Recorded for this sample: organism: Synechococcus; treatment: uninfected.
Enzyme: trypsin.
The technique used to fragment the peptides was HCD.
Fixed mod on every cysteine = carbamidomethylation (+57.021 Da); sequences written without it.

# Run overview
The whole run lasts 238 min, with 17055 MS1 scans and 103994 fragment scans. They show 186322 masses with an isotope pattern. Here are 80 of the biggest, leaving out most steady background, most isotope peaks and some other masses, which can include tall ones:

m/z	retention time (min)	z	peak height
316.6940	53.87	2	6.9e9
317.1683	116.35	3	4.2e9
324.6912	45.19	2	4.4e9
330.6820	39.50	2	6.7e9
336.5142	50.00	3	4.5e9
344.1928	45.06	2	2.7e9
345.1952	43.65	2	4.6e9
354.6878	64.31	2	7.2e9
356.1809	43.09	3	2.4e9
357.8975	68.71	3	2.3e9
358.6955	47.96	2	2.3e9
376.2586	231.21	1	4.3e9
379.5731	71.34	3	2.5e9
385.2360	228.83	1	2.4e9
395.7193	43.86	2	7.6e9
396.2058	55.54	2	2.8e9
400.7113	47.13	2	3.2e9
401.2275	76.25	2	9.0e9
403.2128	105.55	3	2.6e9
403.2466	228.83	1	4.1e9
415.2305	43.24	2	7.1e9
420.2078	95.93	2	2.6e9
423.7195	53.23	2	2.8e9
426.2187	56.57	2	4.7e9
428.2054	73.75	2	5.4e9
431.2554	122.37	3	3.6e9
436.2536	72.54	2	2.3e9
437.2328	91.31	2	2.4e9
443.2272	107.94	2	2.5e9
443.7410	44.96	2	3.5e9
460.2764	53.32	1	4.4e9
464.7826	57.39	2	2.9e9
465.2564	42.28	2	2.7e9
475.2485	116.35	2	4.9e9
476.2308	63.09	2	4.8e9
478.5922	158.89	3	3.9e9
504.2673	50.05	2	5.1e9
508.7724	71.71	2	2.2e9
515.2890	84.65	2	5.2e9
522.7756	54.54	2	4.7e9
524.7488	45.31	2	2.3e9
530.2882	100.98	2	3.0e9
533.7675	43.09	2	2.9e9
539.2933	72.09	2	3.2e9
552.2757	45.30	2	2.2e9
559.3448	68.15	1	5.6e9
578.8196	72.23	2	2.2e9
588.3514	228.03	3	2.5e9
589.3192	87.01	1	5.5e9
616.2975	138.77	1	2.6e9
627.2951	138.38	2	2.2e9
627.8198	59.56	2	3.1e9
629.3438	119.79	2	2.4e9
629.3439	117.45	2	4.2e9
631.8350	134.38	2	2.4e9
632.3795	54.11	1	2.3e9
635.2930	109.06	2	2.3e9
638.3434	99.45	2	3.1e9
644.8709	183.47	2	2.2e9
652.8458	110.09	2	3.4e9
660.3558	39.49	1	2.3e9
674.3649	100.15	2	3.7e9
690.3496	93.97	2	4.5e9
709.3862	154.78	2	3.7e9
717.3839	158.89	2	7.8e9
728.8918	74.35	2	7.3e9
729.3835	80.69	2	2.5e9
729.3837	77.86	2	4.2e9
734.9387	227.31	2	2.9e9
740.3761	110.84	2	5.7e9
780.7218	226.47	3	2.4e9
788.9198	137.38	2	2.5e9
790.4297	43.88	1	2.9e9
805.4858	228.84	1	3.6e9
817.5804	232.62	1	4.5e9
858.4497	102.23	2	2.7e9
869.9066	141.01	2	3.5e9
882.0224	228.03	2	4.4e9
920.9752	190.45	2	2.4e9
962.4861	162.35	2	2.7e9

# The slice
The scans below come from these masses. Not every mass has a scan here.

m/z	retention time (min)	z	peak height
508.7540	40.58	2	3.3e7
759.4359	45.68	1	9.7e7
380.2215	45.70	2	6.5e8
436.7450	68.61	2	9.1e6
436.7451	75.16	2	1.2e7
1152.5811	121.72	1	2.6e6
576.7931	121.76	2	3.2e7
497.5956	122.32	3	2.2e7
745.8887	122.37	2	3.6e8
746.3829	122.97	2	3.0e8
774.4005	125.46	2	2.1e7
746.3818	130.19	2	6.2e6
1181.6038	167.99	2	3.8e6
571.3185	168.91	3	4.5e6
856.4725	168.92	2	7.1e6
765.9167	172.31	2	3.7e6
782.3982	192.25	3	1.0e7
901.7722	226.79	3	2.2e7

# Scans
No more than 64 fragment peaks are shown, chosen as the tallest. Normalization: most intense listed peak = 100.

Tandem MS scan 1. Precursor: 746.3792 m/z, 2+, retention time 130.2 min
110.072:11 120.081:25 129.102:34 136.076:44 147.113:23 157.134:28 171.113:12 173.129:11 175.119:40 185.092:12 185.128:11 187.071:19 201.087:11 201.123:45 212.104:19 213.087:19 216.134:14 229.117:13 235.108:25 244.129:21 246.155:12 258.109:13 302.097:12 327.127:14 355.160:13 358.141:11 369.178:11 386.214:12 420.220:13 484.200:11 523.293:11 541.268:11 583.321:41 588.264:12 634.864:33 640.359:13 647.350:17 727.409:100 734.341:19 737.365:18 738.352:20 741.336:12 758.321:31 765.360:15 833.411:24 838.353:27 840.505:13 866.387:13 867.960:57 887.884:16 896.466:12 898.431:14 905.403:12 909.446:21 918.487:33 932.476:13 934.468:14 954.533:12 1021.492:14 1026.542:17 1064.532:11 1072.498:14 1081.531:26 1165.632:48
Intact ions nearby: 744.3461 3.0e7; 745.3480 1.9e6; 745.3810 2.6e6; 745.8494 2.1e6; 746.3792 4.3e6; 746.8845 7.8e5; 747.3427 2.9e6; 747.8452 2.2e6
Interpretation: N(+0.98)PNPNNLPVELNR (55%); else NPN(+0.98)PNNLPVELNR (40%)
Same sequence; the site is what is uncertain.
Marked peaks for the leading candidate: 175.119 is y_1+; 727.409 is y_6+; 840.505 is y_7+; 954.533 is y_8+; 1165.632 is y_10+; 583.321 is y_10++; 213.087 is b_2+; 327.127 is b_3+; 765.360 is b_7+; 1072.498 is b_10-H2O+; 185.092 is a_2+; 737.365 is parent-H2O++

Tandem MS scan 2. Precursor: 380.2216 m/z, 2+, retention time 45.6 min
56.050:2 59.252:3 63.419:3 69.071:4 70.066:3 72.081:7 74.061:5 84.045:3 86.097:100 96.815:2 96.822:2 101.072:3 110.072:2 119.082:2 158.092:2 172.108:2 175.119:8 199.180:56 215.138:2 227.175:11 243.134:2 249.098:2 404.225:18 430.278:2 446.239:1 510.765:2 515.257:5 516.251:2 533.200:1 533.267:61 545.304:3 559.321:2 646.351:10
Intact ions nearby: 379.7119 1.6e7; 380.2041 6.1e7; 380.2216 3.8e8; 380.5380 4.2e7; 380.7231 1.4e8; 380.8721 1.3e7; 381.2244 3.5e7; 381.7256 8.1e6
Interpretation: IIEGTAR (95%)
Marked peaks: 175.119 is y_1+; 404.225 is y_4+; 533.267 is y_5+; 646.351 is y_6+; 227.175 is b_2+; 158.092 is y_1-NH3+; 515.257 is y_5-H2O+; 199.180 is a_2+; 215.138 is IE-CO internal; 243.134 is IE internal; 74.061 is imm. T; 84.045 is imm. E-H2O; 86.097 is imm. L/I

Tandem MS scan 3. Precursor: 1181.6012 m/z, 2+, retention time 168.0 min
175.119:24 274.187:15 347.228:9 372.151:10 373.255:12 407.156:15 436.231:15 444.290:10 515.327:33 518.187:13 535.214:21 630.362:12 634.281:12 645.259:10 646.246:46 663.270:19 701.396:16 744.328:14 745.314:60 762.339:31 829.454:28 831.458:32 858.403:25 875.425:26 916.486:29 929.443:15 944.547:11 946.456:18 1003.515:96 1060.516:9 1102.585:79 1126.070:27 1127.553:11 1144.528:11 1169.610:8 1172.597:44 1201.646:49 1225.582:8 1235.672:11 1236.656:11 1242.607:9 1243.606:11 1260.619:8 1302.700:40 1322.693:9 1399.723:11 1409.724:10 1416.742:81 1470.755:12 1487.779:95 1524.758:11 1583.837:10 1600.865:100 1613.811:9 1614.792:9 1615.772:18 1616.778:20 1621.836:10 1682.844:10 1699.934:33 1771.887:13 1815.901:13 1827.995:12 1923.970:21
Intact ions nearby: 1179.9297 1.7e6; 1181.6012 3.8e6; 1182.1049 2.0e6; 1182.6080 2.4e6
Interpretation: QYDQQVLANTVVSSGAADAAVVR (99%)
Marked peaks: 175.119 is y_1+; 274.187 is y_2+; 373.255 is y_3+; 444.290 is y_4+; 515.327 is y_5+; 630.362 is y_6+; 701.396 is y_7+; 829.454 is y_9+; 916.486 is y_10+; 1003.515 is y_11+; 1102.585 is y_12+; 1201.646 is y_13+; 1302.700 is y_14+; 1416.742 is y_15+; 1487.779 is y_16+; 1600.865 is y_17+; 1699.934 is y_18+; 1827.995 is y_19+; 407.156 is b_3+; 535.214 is b_4+; 663.270 is b_5+; 762.339 is b_6+; 875.425 is b_7+; 946.456 is b_8+; 1060.516 is b_9+; 1260.619 is b_11+; 1399.723 is y_15-NH3+; 1470.755 is y_16-NH3+; 1583.837 is y_17-NH3+; 518.187 is b_4-NH3+; 645.259 is b_5-H2O+; 646.246 is b_5-NH3+; 744.328 is b_6-H2O+; 745.314 is b_6-NH3+; 858.403 is b_7-NH3+; 929.443 is b_8-NH3+; 1144.528 is b_10-NH3+; 1242.607 is b_11-H2O+; 1243.606 is b_11-NH3+; 1172.597 is parent-H2O++; 372.151 is DQQ internal

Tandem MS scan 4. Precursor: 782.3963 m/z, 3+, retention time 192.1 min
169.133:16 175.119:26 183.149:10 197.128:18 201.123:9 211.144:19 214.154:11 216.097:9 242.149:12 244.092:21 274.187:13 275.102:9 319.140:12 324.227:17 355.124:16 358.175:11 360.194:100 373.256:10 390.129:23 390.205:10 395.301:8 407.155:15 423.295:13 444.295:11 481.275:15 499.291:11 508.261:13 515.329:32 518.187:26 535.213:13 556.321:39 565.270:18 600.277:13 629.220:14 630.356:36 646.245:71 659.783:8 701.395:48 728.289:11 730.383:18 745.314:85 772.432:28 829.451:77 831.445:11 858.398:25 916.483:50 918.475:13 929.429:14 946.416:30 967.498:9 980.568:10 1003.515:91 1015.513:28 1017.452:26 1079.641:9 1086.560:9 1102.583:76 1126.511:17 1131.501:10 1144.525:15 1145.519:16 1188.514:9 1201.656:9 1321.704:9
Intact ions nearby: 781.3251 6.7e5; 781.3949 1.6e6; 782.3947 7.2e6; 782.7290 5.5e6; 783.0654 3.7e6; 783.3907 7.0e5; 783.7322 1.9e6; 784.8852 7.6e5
Relative to scan 3, the neutral mass is about 17.02 Da lighter. The peaks in common include that scan's y_5+, y_6+, y_7+, y_9+, y_10+, y_11+, y_12+ and y_13+. Moved by the same mass: that scan's b_3+ to 390.129, b_4+ to 518.187, b_5+ to 646.245, b_6+ to 745.314, b_7+ to 858.398.
Interpretation: (-17.03)-QYDQQVLANTVVSSGAADAAVVR (99%)
Marked peaks: 175.119 is y_1+; 274.187 is y_2+; 373.256 is y_3+; 444.295 is y_4+; 515.329 is y_5+; 630.356 is y_6+; 701.395 is y_7+; 772.432 is y_8+; 829.451 is y_9+; 916.483 is y_10+; 1003.515 is y_11+; 1102.583 is y_12+; 1201.656 is y_13+; 275.102 is b_2+; 390.129 is b_3+; 518.187 is b_4+; 646.245 is b_5+; 745.314 is b_6+; 858.398 is b_7+; 929.429 is b_8+; 1144.525 is b_10+; 629.220 is b_5-NH3+; 728.289 is b_6-NH3+; 1126.511 is b_10-H2O+; 201.123 is TV internal; 216.097 is NT internal; 242.149 is AAV internal; 244.092 is DQ internal; 407.155 is YDQ internal; 535.213 is YDQQ internal; 1145.519 is b_10+ isotope

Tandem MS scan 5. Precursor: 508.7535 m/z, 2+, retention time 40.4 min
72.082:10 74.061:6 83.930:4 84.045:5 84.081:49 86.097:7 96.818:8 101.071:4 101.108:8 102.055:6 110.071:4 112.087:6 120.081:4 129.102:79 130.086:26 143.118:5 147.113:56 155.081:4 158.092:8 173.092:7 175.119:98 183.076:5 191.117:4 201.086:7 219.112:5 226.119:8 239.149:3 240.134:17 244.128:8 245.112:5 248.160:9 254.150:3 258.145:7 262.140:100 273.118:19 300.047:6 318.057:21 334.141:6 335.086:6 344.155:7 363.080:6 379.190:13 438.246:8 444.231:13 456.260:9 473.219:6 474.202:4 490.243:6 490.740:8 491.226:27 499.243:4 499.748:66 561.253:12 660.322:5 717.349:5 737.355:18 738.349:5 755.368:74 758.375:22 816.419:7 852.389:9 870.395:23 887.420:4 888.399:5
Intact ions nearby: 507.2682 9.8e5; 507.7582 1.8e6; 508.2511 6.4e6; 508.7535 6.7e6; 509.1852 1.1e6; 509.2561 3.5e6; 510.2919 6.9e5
Interpretation: EAVRPSDDK (99%)
Marked peaks: 147.113 is y_1+; 262.140 is y_2+; 561.253 is y_5+; 717.349 is y_6+; 816.419 is y_7+; 444.231 is y_8++; 201.086 is b_2+; 456.260 is b_4+; 755.368 is b_7+; 870.395 is b_8+; 129.102 is y_1-H2O+; 130.086 is y_1-NH3+; 244.128 is y_2-H2O+; 245.112 is y_2-NH3+; 183.076 is b_2-H2O+; 438.246 is b_4-H2O+; 737.355 is b_7-H2O+; 738.349 is b_7-NH3+; 852.389 is b_8-H2O+; 102.055 is a_1+; 173.092 is a_2+; 499.748 is parent-H2O++; 72.082 is imm. V; 84.045 is imm. E-H2O; 84.081 is imm. K-NH3; 101.108 is imm. K; 112.087 is imm. R-NH3

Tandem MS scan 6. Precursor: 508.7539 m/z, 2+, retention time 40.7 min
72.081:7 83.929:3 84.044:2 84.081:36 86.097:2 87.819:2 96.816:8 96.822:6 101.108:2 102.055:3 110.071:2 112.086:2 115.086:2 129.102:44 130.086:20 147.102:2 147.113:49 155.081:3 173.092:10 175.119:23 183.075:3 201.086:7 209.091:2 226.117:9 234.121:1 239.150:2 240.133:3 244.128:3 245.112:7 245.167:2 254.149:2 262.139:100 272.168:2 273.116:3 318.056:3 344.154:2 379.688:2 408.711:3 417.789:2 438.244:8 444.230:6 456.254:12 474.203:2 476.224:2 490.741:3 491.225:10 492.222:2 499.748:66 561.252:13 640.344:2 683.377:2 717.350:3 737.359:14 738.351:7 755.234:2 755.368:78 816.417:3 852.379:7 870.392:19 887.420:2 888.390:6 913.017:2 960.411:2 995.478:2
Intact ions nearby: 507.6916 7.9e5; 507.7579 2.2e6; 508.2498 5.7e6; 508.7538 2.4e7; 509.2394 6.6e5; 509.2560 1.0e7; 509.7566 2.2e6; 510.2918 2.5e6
The same precursor as scan 5 and at about the same time. The peaks in common include scan 5's b_7+, b_8+, y_1+, y_2+, y_5+, y_6+, y_7+ and y_8++.
Interpretation: EAVRPSDDK (99%)
Marked peaks: 147.113 is y_1+; 262.139 is y_2+; 561.252 is y_5+; 717.350 is y_6+; 816.417 is y_7+; 408.711 is y_7++; 444.230 is y_8++; 201.086 is b_2+; 456.254 is b_4+; 640.344 is b_6+; 755.368 is b_7+; 870.392 is b_8+; 129.102 is y_1-H2O+; 130.086 is y_1-NH3+; 244.128 is y_2-H2O+; 245.112 is y_2-NH3+; 183.075 is b_2-H2O+; 438.244 is b_4-H2O+; 737.359 is b_7-H2O+; 738.351 is b_7-NH3+; 852.379 is b_8-H2O+; 102.055 is a_1+; 173.092 is a_2+; 499.748 is parent-H2O++; 72.081 is imm. V; 84.044 is imm. E-H2O; 84.081 is imm. K-NH3; 101.108 is imm. K; 112.086 is imm. R-NH3

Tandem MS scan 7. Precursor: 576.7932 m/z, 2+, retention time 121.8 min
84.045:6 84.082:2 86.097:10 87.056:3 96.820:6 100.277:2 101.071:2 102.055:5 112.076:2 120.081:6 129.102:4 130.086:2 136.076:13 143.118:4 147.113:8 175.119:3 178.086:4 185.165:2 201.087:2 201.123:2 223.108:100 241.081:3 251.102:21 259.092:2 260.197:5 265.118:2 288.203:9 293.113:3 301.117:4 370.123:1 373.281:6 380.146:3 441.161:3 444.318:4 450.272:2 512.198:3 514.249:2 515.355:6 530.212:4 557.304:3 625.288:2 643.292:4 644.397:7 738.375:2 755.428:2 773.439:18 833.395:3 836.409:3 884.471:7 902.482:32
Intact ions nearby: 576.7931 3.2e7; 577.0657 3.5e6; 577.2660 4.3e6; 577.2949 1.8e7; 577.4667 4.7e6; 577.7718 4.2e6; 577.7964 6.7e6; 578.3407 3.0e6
Interpretation: SYEEEAALLK (99%)
Marked peaks: 147.113 is y_1+; 260.197 is y_2+; 373.281 is y_3+; 444.318 is y_4+; 515.355 is y_5+; 644.397 is y_6+; 773.439 is y_7+; 902.482 is y_8+; 251.102 is b_2+; 380.146 is b_3+; 129.102 is y_1-H2O+; 130.086 is y_1-NH3+; 755.428 is y_7-H2O+; 884.471 is y_8-H2O+; 223.108 is a_2+; 201.087 is EA internal; 241.081 is EE-H2O internal; 259.092 is EE internal; 265.118 is YE-CO internal; 293.113 is YE internal; 84.045 is imm. E-H2O; 84.082 is imm. K-NH3; 86.097 is imm. L/I; 102.055 is imm. E; 136.076 is imm. Y

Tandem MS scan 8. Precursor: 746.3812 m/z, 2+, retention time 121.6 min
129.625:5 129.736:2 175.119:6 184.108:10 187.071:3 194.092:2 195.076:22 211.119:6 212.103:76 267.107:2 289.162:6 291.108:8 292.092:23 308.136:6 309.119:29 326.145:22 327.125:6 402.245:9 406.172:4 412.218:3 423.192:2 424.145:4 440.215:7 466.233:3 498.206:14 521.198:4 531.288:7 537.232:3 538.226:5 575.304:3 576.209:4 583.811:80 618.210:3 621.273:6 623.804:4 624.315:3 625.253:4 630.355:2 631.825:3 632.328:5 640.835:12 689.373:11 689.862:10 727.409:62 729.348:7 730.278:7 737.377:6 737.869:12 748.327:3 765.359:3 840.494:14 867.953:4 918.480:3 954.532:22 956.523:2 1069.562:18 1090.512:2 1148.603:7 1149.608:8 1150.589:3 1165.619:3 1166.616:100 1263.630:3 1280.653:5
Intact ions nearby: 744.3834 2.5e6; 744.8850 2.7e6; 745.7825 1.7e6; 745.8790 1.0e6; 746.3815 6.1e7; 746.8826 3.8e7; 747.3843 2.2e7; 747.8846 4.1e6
Interpretation: NPNPN(+0.98)NLPVELNR (99%)
Marked peaks: 175.119 is y_1+; 289.162 is y_2+; 402.245 is y_3+; 531.288 is y_4+; 630.355 is y_5+; 727.409 is y_6+; 840.494 is y_7+; 954.532 is y_8+; 1069.562 is y_9+; 1166.616 is y_10+; 583.811 is y_10++; 1280.653 is y_11+; 640.835 is y_11++; 212.103 is b_2+; 326.145 is b_3+; 538.226 is b_5+; 765.359 is b_7+; 1090.512 is b_10+; 1148.603 is y_10-H2O+; 575.304 is y_10-NH3++; 1263.630 is y_11-NH3+; 631.825 is y_11-H2O++; 194.092 is b_2-H2O+; 195.076 is b_2-NH3+; 308.136 is b_3-H2O+; 309.119 is b_3-NH3+; 406.172 is b_4-NH3+; 521.198 is b_5-NH3+; 748.327 is b_7-NH3+; 184.108 is a_2+; 737.377 is parent-H2O++; 737.869 is parent-NH3++; 440.215 is PN(+0.98)NL internal; 1149.608 is y_10-H2O+ isotope

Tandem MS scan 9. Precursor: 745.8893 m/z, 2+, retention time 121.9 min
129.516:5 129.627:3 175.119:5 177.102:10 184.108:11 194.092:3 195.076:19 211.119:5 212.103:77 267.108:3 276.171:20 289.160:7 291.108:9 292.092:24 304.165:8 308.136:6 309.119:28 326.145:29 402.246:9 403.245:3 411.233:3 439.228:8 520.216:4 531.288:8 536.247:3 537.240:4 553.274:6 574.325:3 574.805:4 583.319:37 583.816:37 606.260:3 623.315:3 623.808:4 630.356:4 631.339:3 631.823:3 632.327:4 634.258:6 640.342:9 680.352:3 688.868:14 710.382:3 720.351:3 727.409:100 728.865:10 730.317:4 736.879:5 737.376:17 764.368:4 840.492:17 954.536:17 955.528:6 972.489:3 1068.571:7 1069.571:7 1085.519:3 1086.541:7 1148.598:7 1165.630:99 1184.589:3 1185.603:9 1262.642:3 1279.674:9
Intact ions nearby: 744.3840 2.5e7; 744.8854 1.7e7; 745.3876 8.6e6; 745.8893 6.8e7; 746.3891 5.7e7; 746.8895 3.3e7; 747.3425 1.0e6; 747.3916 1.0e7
Compared with scan 8, this peptide measures about 0.98 Da lighter. Recurring here: scan 8's y_1+, y_2+, y_3+, y_4+, y_5+, y_6+, y_7+ and y_8+. Shifted by that mass, divided by the ion's charge: that scan's b_5+ to 537.240, b_7+ to 764.368, y_9+ to 1068.571, y_10+ to 1165.630, y_10++ to 583.319.
Interpretation: NPNPNNLPVELNR (99%)
Marked peaks: 175.119 is y_1+; 289.160 is y_2+; 402.246 is y_3+; 531.288 is y_4+; 630.356 is y_5+; 727.409 is y_6+; 840.492 is y_7+; 954.536 is y_8+; 1068.571 is y_9+; 1165.630 is y_10+; 583.319 is y_10++; 1279.674 is y_11+; 640.342 is y_11++; 688.868 is y_12++; 212.103 is b_2+; 326.145 is b_3+; 537.240 is b_5+; 764.368 is b_7+; 710.382 is y_6-NH3+; 1148.598 is y_10-NH3+; 574.805 is y_10-NH3++; 1262.642 is y_11-NH3+; 631.339 is y_11-H2O++; 631.823 is y_11-NH3++; 680.352 is y_12-NH3++; 194.092 is b_2-H2O+; 195.076 is b_2-NH3+; 308.136 is b_3-H2O+; 309.119 is b_3-NH3+; 520.216 is b_5-NH3+; 634.258 is b_6-NH3+; 184.108 is a_2+; 736.879 is parent-H2O++; 737.376 is parent-NH3++; 439.228 is PNNL internal; 583.816 is y_10++ isotope; 632.327 is y_11-NH3++ isotope; 1069.571 is y_9+ isotope

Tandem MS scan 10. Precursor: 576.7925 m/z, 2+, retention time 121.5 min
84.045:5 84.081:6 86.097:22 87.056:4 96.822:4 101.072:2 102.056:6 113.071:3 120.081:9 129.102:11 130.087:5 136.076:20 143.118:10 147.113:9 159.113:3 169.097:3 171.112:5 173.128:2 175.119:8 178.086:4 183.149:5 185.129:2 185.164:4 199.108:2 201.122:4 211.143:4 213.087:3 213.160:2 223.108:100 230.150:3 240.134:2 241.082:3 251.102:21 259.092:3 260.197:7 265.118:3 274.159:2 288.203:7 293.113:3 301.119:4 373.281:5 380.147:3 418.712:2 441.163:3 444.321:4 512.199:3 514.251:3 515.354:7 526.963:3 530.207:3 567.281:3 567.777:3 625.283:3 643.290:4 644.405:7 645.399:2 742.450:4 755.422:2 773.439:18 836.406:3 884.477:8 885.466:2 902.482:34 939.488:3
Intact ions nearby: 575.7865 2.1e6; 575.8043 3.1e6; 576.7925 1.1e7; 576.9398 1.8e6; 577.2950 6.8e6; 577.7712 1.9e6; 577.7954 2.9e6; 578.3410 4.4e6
The same precursor as scan 7 and at about the same time. Recurring here: scan 7's y_1+, y_2+, y_3+, y_4+, y_5+, y_6+, y_7+ and y_8+.
Interpretation: SYEEEAALLK (99%)
Marked peaks: 147.113 is y_1+; 260.197 is y_2+; 373.281 is y_3+; 444.321 is y_4+; 515.354 is y_5+; 644.405 is y_6+; 773.439 is y_7+; 902.482 is y_8+; 251.102 is b_2+; 380.147 is b_3+; 129.102 is y_1-H2O+; 130.087 is y_1-NH3+; 755.422 is y_7-H2O+; 884.477 is y_8-H2O+; 885.466 is y_8-NH3+; 223.108 is a_2+; 185.129 is AL internal; 241.082 is EE-H2O internal; 259.092 is EE internal; 265.118 is YE-CO internal; 293.113 is YE internal; 84.045 is imm. E-H2O; 84.081 is imm. K-NH3; 86.097 is imm. L/I; 102.056 is imm. E; 136.076 is imm. Y

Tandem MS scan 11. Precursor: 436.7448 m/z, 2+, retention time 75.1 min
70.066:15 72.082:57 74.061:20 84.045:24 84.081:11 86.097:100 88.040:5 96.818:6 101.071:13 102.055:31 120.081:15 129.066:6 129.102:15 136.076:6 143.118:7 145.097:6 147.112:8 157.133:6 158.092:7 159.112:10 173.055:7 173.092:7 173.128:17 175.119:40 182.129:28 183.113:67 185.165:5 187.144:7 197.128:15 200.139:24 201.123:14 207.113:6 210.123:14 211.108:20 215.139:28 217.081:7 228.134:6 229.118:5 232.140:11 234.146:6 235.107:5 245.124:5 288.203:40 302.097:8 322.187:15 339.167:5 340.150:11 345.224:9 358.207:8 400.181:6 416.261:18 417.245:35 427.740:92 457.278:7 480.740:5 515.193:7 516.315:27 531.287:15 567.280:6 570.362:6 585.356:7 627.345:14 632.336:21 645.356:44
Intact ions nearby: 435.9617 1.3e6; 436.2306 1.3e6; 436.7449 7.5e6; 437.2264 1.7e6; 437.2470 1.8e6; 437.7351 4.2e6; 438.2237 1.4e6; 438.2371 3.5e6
Interpretation: QVEVELR (99%)
Marked peaks: 175.119 is y_1+; 288.203 is y_2+; 417.245 is y_3+; 516.315 is y_4+; 645.356 is y_5+; 228.134 is b_2+; 158.092 is y_1-NH3+; 627.345 is y_5-H2O+; 210.123 is b_2-H2O+; 211.108 is b_2-NH3+; 339.167 is b_3-H2O+; 340.150 is b_3-NH3+; 567.280 is b_5-H2O+; 101.071 is a_1+; 200.139 is a_2+; 427.740 is parent-H2O++; 201.123 is VE-CO internal; 229.118 is VE internal; 72.082 is imm. V; 84.045 is imm. E-H2O; 86.097 is imm. L/I; 102.055 is imm. E

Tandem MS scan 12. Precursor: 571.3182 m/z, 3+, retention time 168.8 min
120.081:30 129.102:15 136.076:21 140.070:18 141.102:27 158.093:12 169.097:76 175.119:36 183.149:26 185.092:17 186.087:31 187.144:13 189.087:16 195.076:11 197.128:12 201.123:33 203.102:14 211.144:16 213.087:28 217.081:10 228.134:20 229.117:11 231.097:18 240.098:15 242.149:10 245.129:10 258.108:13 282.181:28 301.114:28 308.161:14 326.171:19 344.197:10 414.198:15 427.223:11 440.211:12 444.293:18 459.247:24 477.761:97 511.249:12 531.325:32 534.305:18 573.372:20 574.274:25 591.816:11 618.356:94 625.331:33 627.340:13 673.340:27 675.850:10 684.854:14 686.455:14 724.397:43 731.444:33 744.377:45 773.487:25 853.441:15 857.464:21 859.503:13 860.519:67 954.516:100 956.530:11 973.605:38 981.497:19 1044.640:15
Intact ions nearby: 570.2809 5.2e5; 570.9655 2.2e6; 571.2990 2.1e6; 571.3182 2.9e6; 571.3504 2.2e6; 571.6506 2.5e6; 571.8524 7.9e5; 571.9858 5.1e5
Interpretation: LPQGSAAVEQLSSGVLR (99%)
Marked peaks: 175.119 is y_1+; 444.293 is y_4+; 531.325 is y_5+; 618.356 is y_6+; 731.444 is y_7+; 859.503 is y_8+; 211.144 is b_2+; 625.331 is b_7+; 724.397 is b_8+; 853.441 is b_9+; 981.497 is b_10+; 158.093 is y_1-NH3+; 183.149 is a_2+; 242.149 is AAV internal

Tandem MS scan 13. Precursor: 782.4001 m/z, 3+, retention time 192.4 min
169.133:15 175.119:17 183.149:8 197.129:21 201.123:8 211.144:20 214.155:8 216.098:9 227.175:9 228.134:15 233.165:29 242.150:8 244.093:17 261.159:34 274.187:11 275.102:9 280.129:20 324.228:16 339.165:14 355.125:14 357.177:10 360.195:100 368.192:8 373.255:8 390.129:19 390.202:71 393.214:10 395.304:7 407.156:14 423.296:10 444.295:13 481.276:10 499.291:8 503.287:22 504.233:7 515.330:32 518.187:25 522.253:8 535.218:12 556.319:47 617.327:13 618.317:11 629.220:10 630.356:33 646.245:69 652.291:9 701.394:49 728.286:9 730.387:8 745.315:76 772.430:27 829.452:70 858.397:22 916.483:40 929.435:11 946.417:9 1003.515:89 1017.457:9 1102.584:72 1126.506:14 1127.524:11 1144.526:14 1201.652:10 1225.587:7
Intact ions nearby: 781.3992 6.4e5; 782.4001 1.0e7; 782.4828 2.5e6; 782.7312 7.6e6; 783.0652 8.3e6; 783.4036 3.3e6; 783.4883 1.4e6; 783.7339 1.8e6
Same precursor as scan 4 and at about the same time. Shared peaks include scan 4's y_6+, y_7+, y_8+, y_9+, y_10+, y_11+, y_12+ and y_13+.
Interpretation: (-17.03)-QYDQQVLANTVVSSGAADAAVVR (90%)
Marked peaks: 175.119 is y_1+; 274.187 is y_2+; 373.255 is y_3+; 444.295 is y_4+; 515.330 is y_5+; 630.356 is y_6+; 701.394 is y_7+; 772.430 is y_8+; 829.452 is y_9+; 916.483 is y_10+; 1003.515 is y_11+; 1102.584 is y_12+; 1201.652 is y_13+; 275.102 is b_2+; 390.129 is b_3+; 518.187 is b_4+; 646.245 is b_5+; 745.315 is b_6+; 858.397 is b_7+; 929.435 is b_8+; 1144.526 is b_10+; 629.220 is b_5-NH3+; 728.286 is b_6-NH3+; 1126.506 is b_10-H2O+; 1225.587 is b_11-H2O+; 201.123 is TV internal; 216.098 is NT internal; 228.134 is QV internal; 242.150 is AAV internal; 244.093 is DQ internal; 357.177 is DAAV internal; 407.156 is YDQ internal; 535.218 is YDQQ internal

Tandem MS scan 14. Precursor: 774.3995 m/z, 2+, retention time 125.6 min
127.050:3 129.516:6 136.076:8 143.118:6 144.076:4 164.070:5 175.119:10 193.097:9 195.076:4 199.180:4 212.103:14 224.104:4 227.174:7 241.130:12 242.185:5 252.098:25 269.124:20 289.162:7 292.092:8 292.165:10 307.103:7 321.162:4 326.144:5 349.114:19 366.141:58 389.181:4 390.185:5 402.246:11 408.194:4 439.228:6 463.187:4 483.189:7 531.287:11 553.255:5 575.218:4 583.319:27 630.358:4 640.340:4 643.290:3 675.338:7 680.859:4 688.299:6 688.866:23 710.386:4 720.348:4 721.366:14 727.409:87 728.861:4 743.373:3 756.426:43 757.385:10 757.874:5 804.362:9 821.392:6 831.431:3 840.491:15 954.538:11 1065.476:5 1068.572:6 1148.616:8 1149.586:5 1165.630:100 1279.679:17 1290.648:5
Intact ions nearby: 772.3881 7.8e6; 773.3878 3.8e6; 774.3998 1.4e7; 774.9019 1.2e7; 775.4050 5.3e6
Interpretation: no reliable match

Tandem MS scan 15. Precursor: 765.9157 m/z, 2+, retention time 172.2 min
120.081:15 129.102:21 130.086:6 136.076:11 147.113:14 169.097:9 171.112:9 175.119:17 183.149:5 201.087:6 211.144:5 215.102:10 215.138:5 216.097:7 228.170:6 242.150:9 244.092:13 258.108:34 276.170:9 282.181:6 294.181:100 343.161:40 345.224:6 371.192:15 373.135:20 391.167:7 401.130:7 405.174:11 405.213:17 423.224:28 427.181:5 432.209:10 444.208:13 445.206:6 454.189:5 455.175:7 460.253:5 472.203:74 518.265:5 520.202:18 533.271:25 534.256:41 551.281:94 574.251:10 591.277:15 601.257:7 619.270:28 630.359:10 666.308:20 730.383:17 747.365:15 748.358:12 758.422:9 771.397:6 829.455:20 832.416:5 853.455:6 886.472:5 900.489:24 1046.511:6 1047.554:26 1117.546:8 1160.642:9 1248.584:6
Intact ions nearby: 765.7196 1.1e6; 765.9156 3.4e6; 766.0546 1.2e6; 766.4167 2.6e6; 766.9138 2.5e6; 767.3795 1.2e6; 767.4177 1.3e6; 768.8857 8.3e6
Interpretation: IGAELFAAQGLAVDR (99%)
Marked peaks: 175.119 is y_1+; 460.253 is y_4+; 630.359 is y_6+; 758.422 is y_7+; 829.455 is y_8+; 900.489 is y_9+; 1047.554 is y_10+; 1160.642 is y_11+; 171.112 is b_2+; 242.150 is b_3+; 371.192 is b_4+; 120.081 is imm. F

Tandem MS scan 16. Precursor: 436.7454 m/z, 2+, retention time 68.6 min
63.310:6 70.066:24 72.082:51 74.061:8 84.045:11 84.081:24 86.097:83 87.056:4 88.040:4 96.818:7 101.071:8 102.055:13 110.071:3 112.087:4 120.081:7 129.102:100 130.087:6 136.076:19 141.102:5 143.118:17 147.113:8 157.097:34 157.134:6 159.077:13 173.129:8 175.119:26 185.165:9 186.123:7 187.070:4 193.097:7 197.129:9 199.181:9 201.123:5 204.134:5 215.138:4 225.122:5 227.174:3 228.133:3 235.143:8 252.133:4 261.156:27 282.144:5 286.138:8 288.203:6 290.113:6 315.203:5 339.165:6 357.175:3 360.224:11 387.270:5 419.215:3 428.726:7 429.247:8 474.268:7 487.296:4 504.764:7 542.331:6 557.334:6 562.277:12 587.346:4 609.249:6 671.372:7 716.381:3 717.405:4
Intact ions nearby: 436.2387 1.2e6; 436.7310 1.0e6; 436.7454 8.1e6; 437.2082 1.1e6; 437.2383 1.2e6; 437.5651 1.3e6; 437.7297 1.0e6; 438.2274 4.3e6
The same precursor as scan 11, but 7 min earlier. Recurring here: scan 11's b_2+, y_1+ and y_2+.
Interpretation: QVEVELR (75%); else something unlisted (25%)
Marked peaks: 175.119 is y_1+; 288.203 is y_2+; 228.133 is b_2+; 357.175 is b_3+; 339.165 is b_3-H2O+; 101.071 is a_1+; 72.082 is imm. V; 84.045 is imm. E-H2O; 86.097 is imm. L/I; 102.055 is imm. E; 112.087 is imm. R-NH3

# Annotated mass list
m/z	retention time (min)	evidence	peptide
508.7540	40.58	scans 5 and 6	EAVRPSDDK
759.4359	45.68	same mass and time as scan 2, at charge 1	IIEGTAR
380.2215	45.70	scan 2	IIEGTAR
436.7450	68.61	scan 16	QVEVELR (uncertain)
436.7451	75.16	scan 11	QVEVELR
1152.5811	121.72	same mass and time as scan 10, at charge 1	SYEEEAALLK
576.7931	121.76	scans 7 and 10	SYEEEAALLK
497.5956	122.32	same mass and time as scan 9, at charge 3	NPNPNNLPVELNR
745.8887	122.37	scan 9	NPNPNNLPVELNR
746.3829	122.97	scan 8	NPNPN(+0.98)NLPVELNR
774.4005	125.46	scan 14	unassigned
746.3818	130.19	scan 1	N(+0.98)PNPNNLPVELNR (site uncertain)
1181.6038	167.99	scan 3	QYDQQVLANTVVSSGAADAAVVR
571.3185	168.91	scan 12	LPQGSAAVEQLSSGVLR
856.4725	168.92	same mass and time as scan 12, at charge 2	LPQGSAAVEQLSSGVLR
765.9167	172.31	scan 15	IGAELFAAQGLAVDR
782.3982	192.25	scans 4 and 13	(-17.03)-QYDQQVLANTVVSSGAADAAVVR
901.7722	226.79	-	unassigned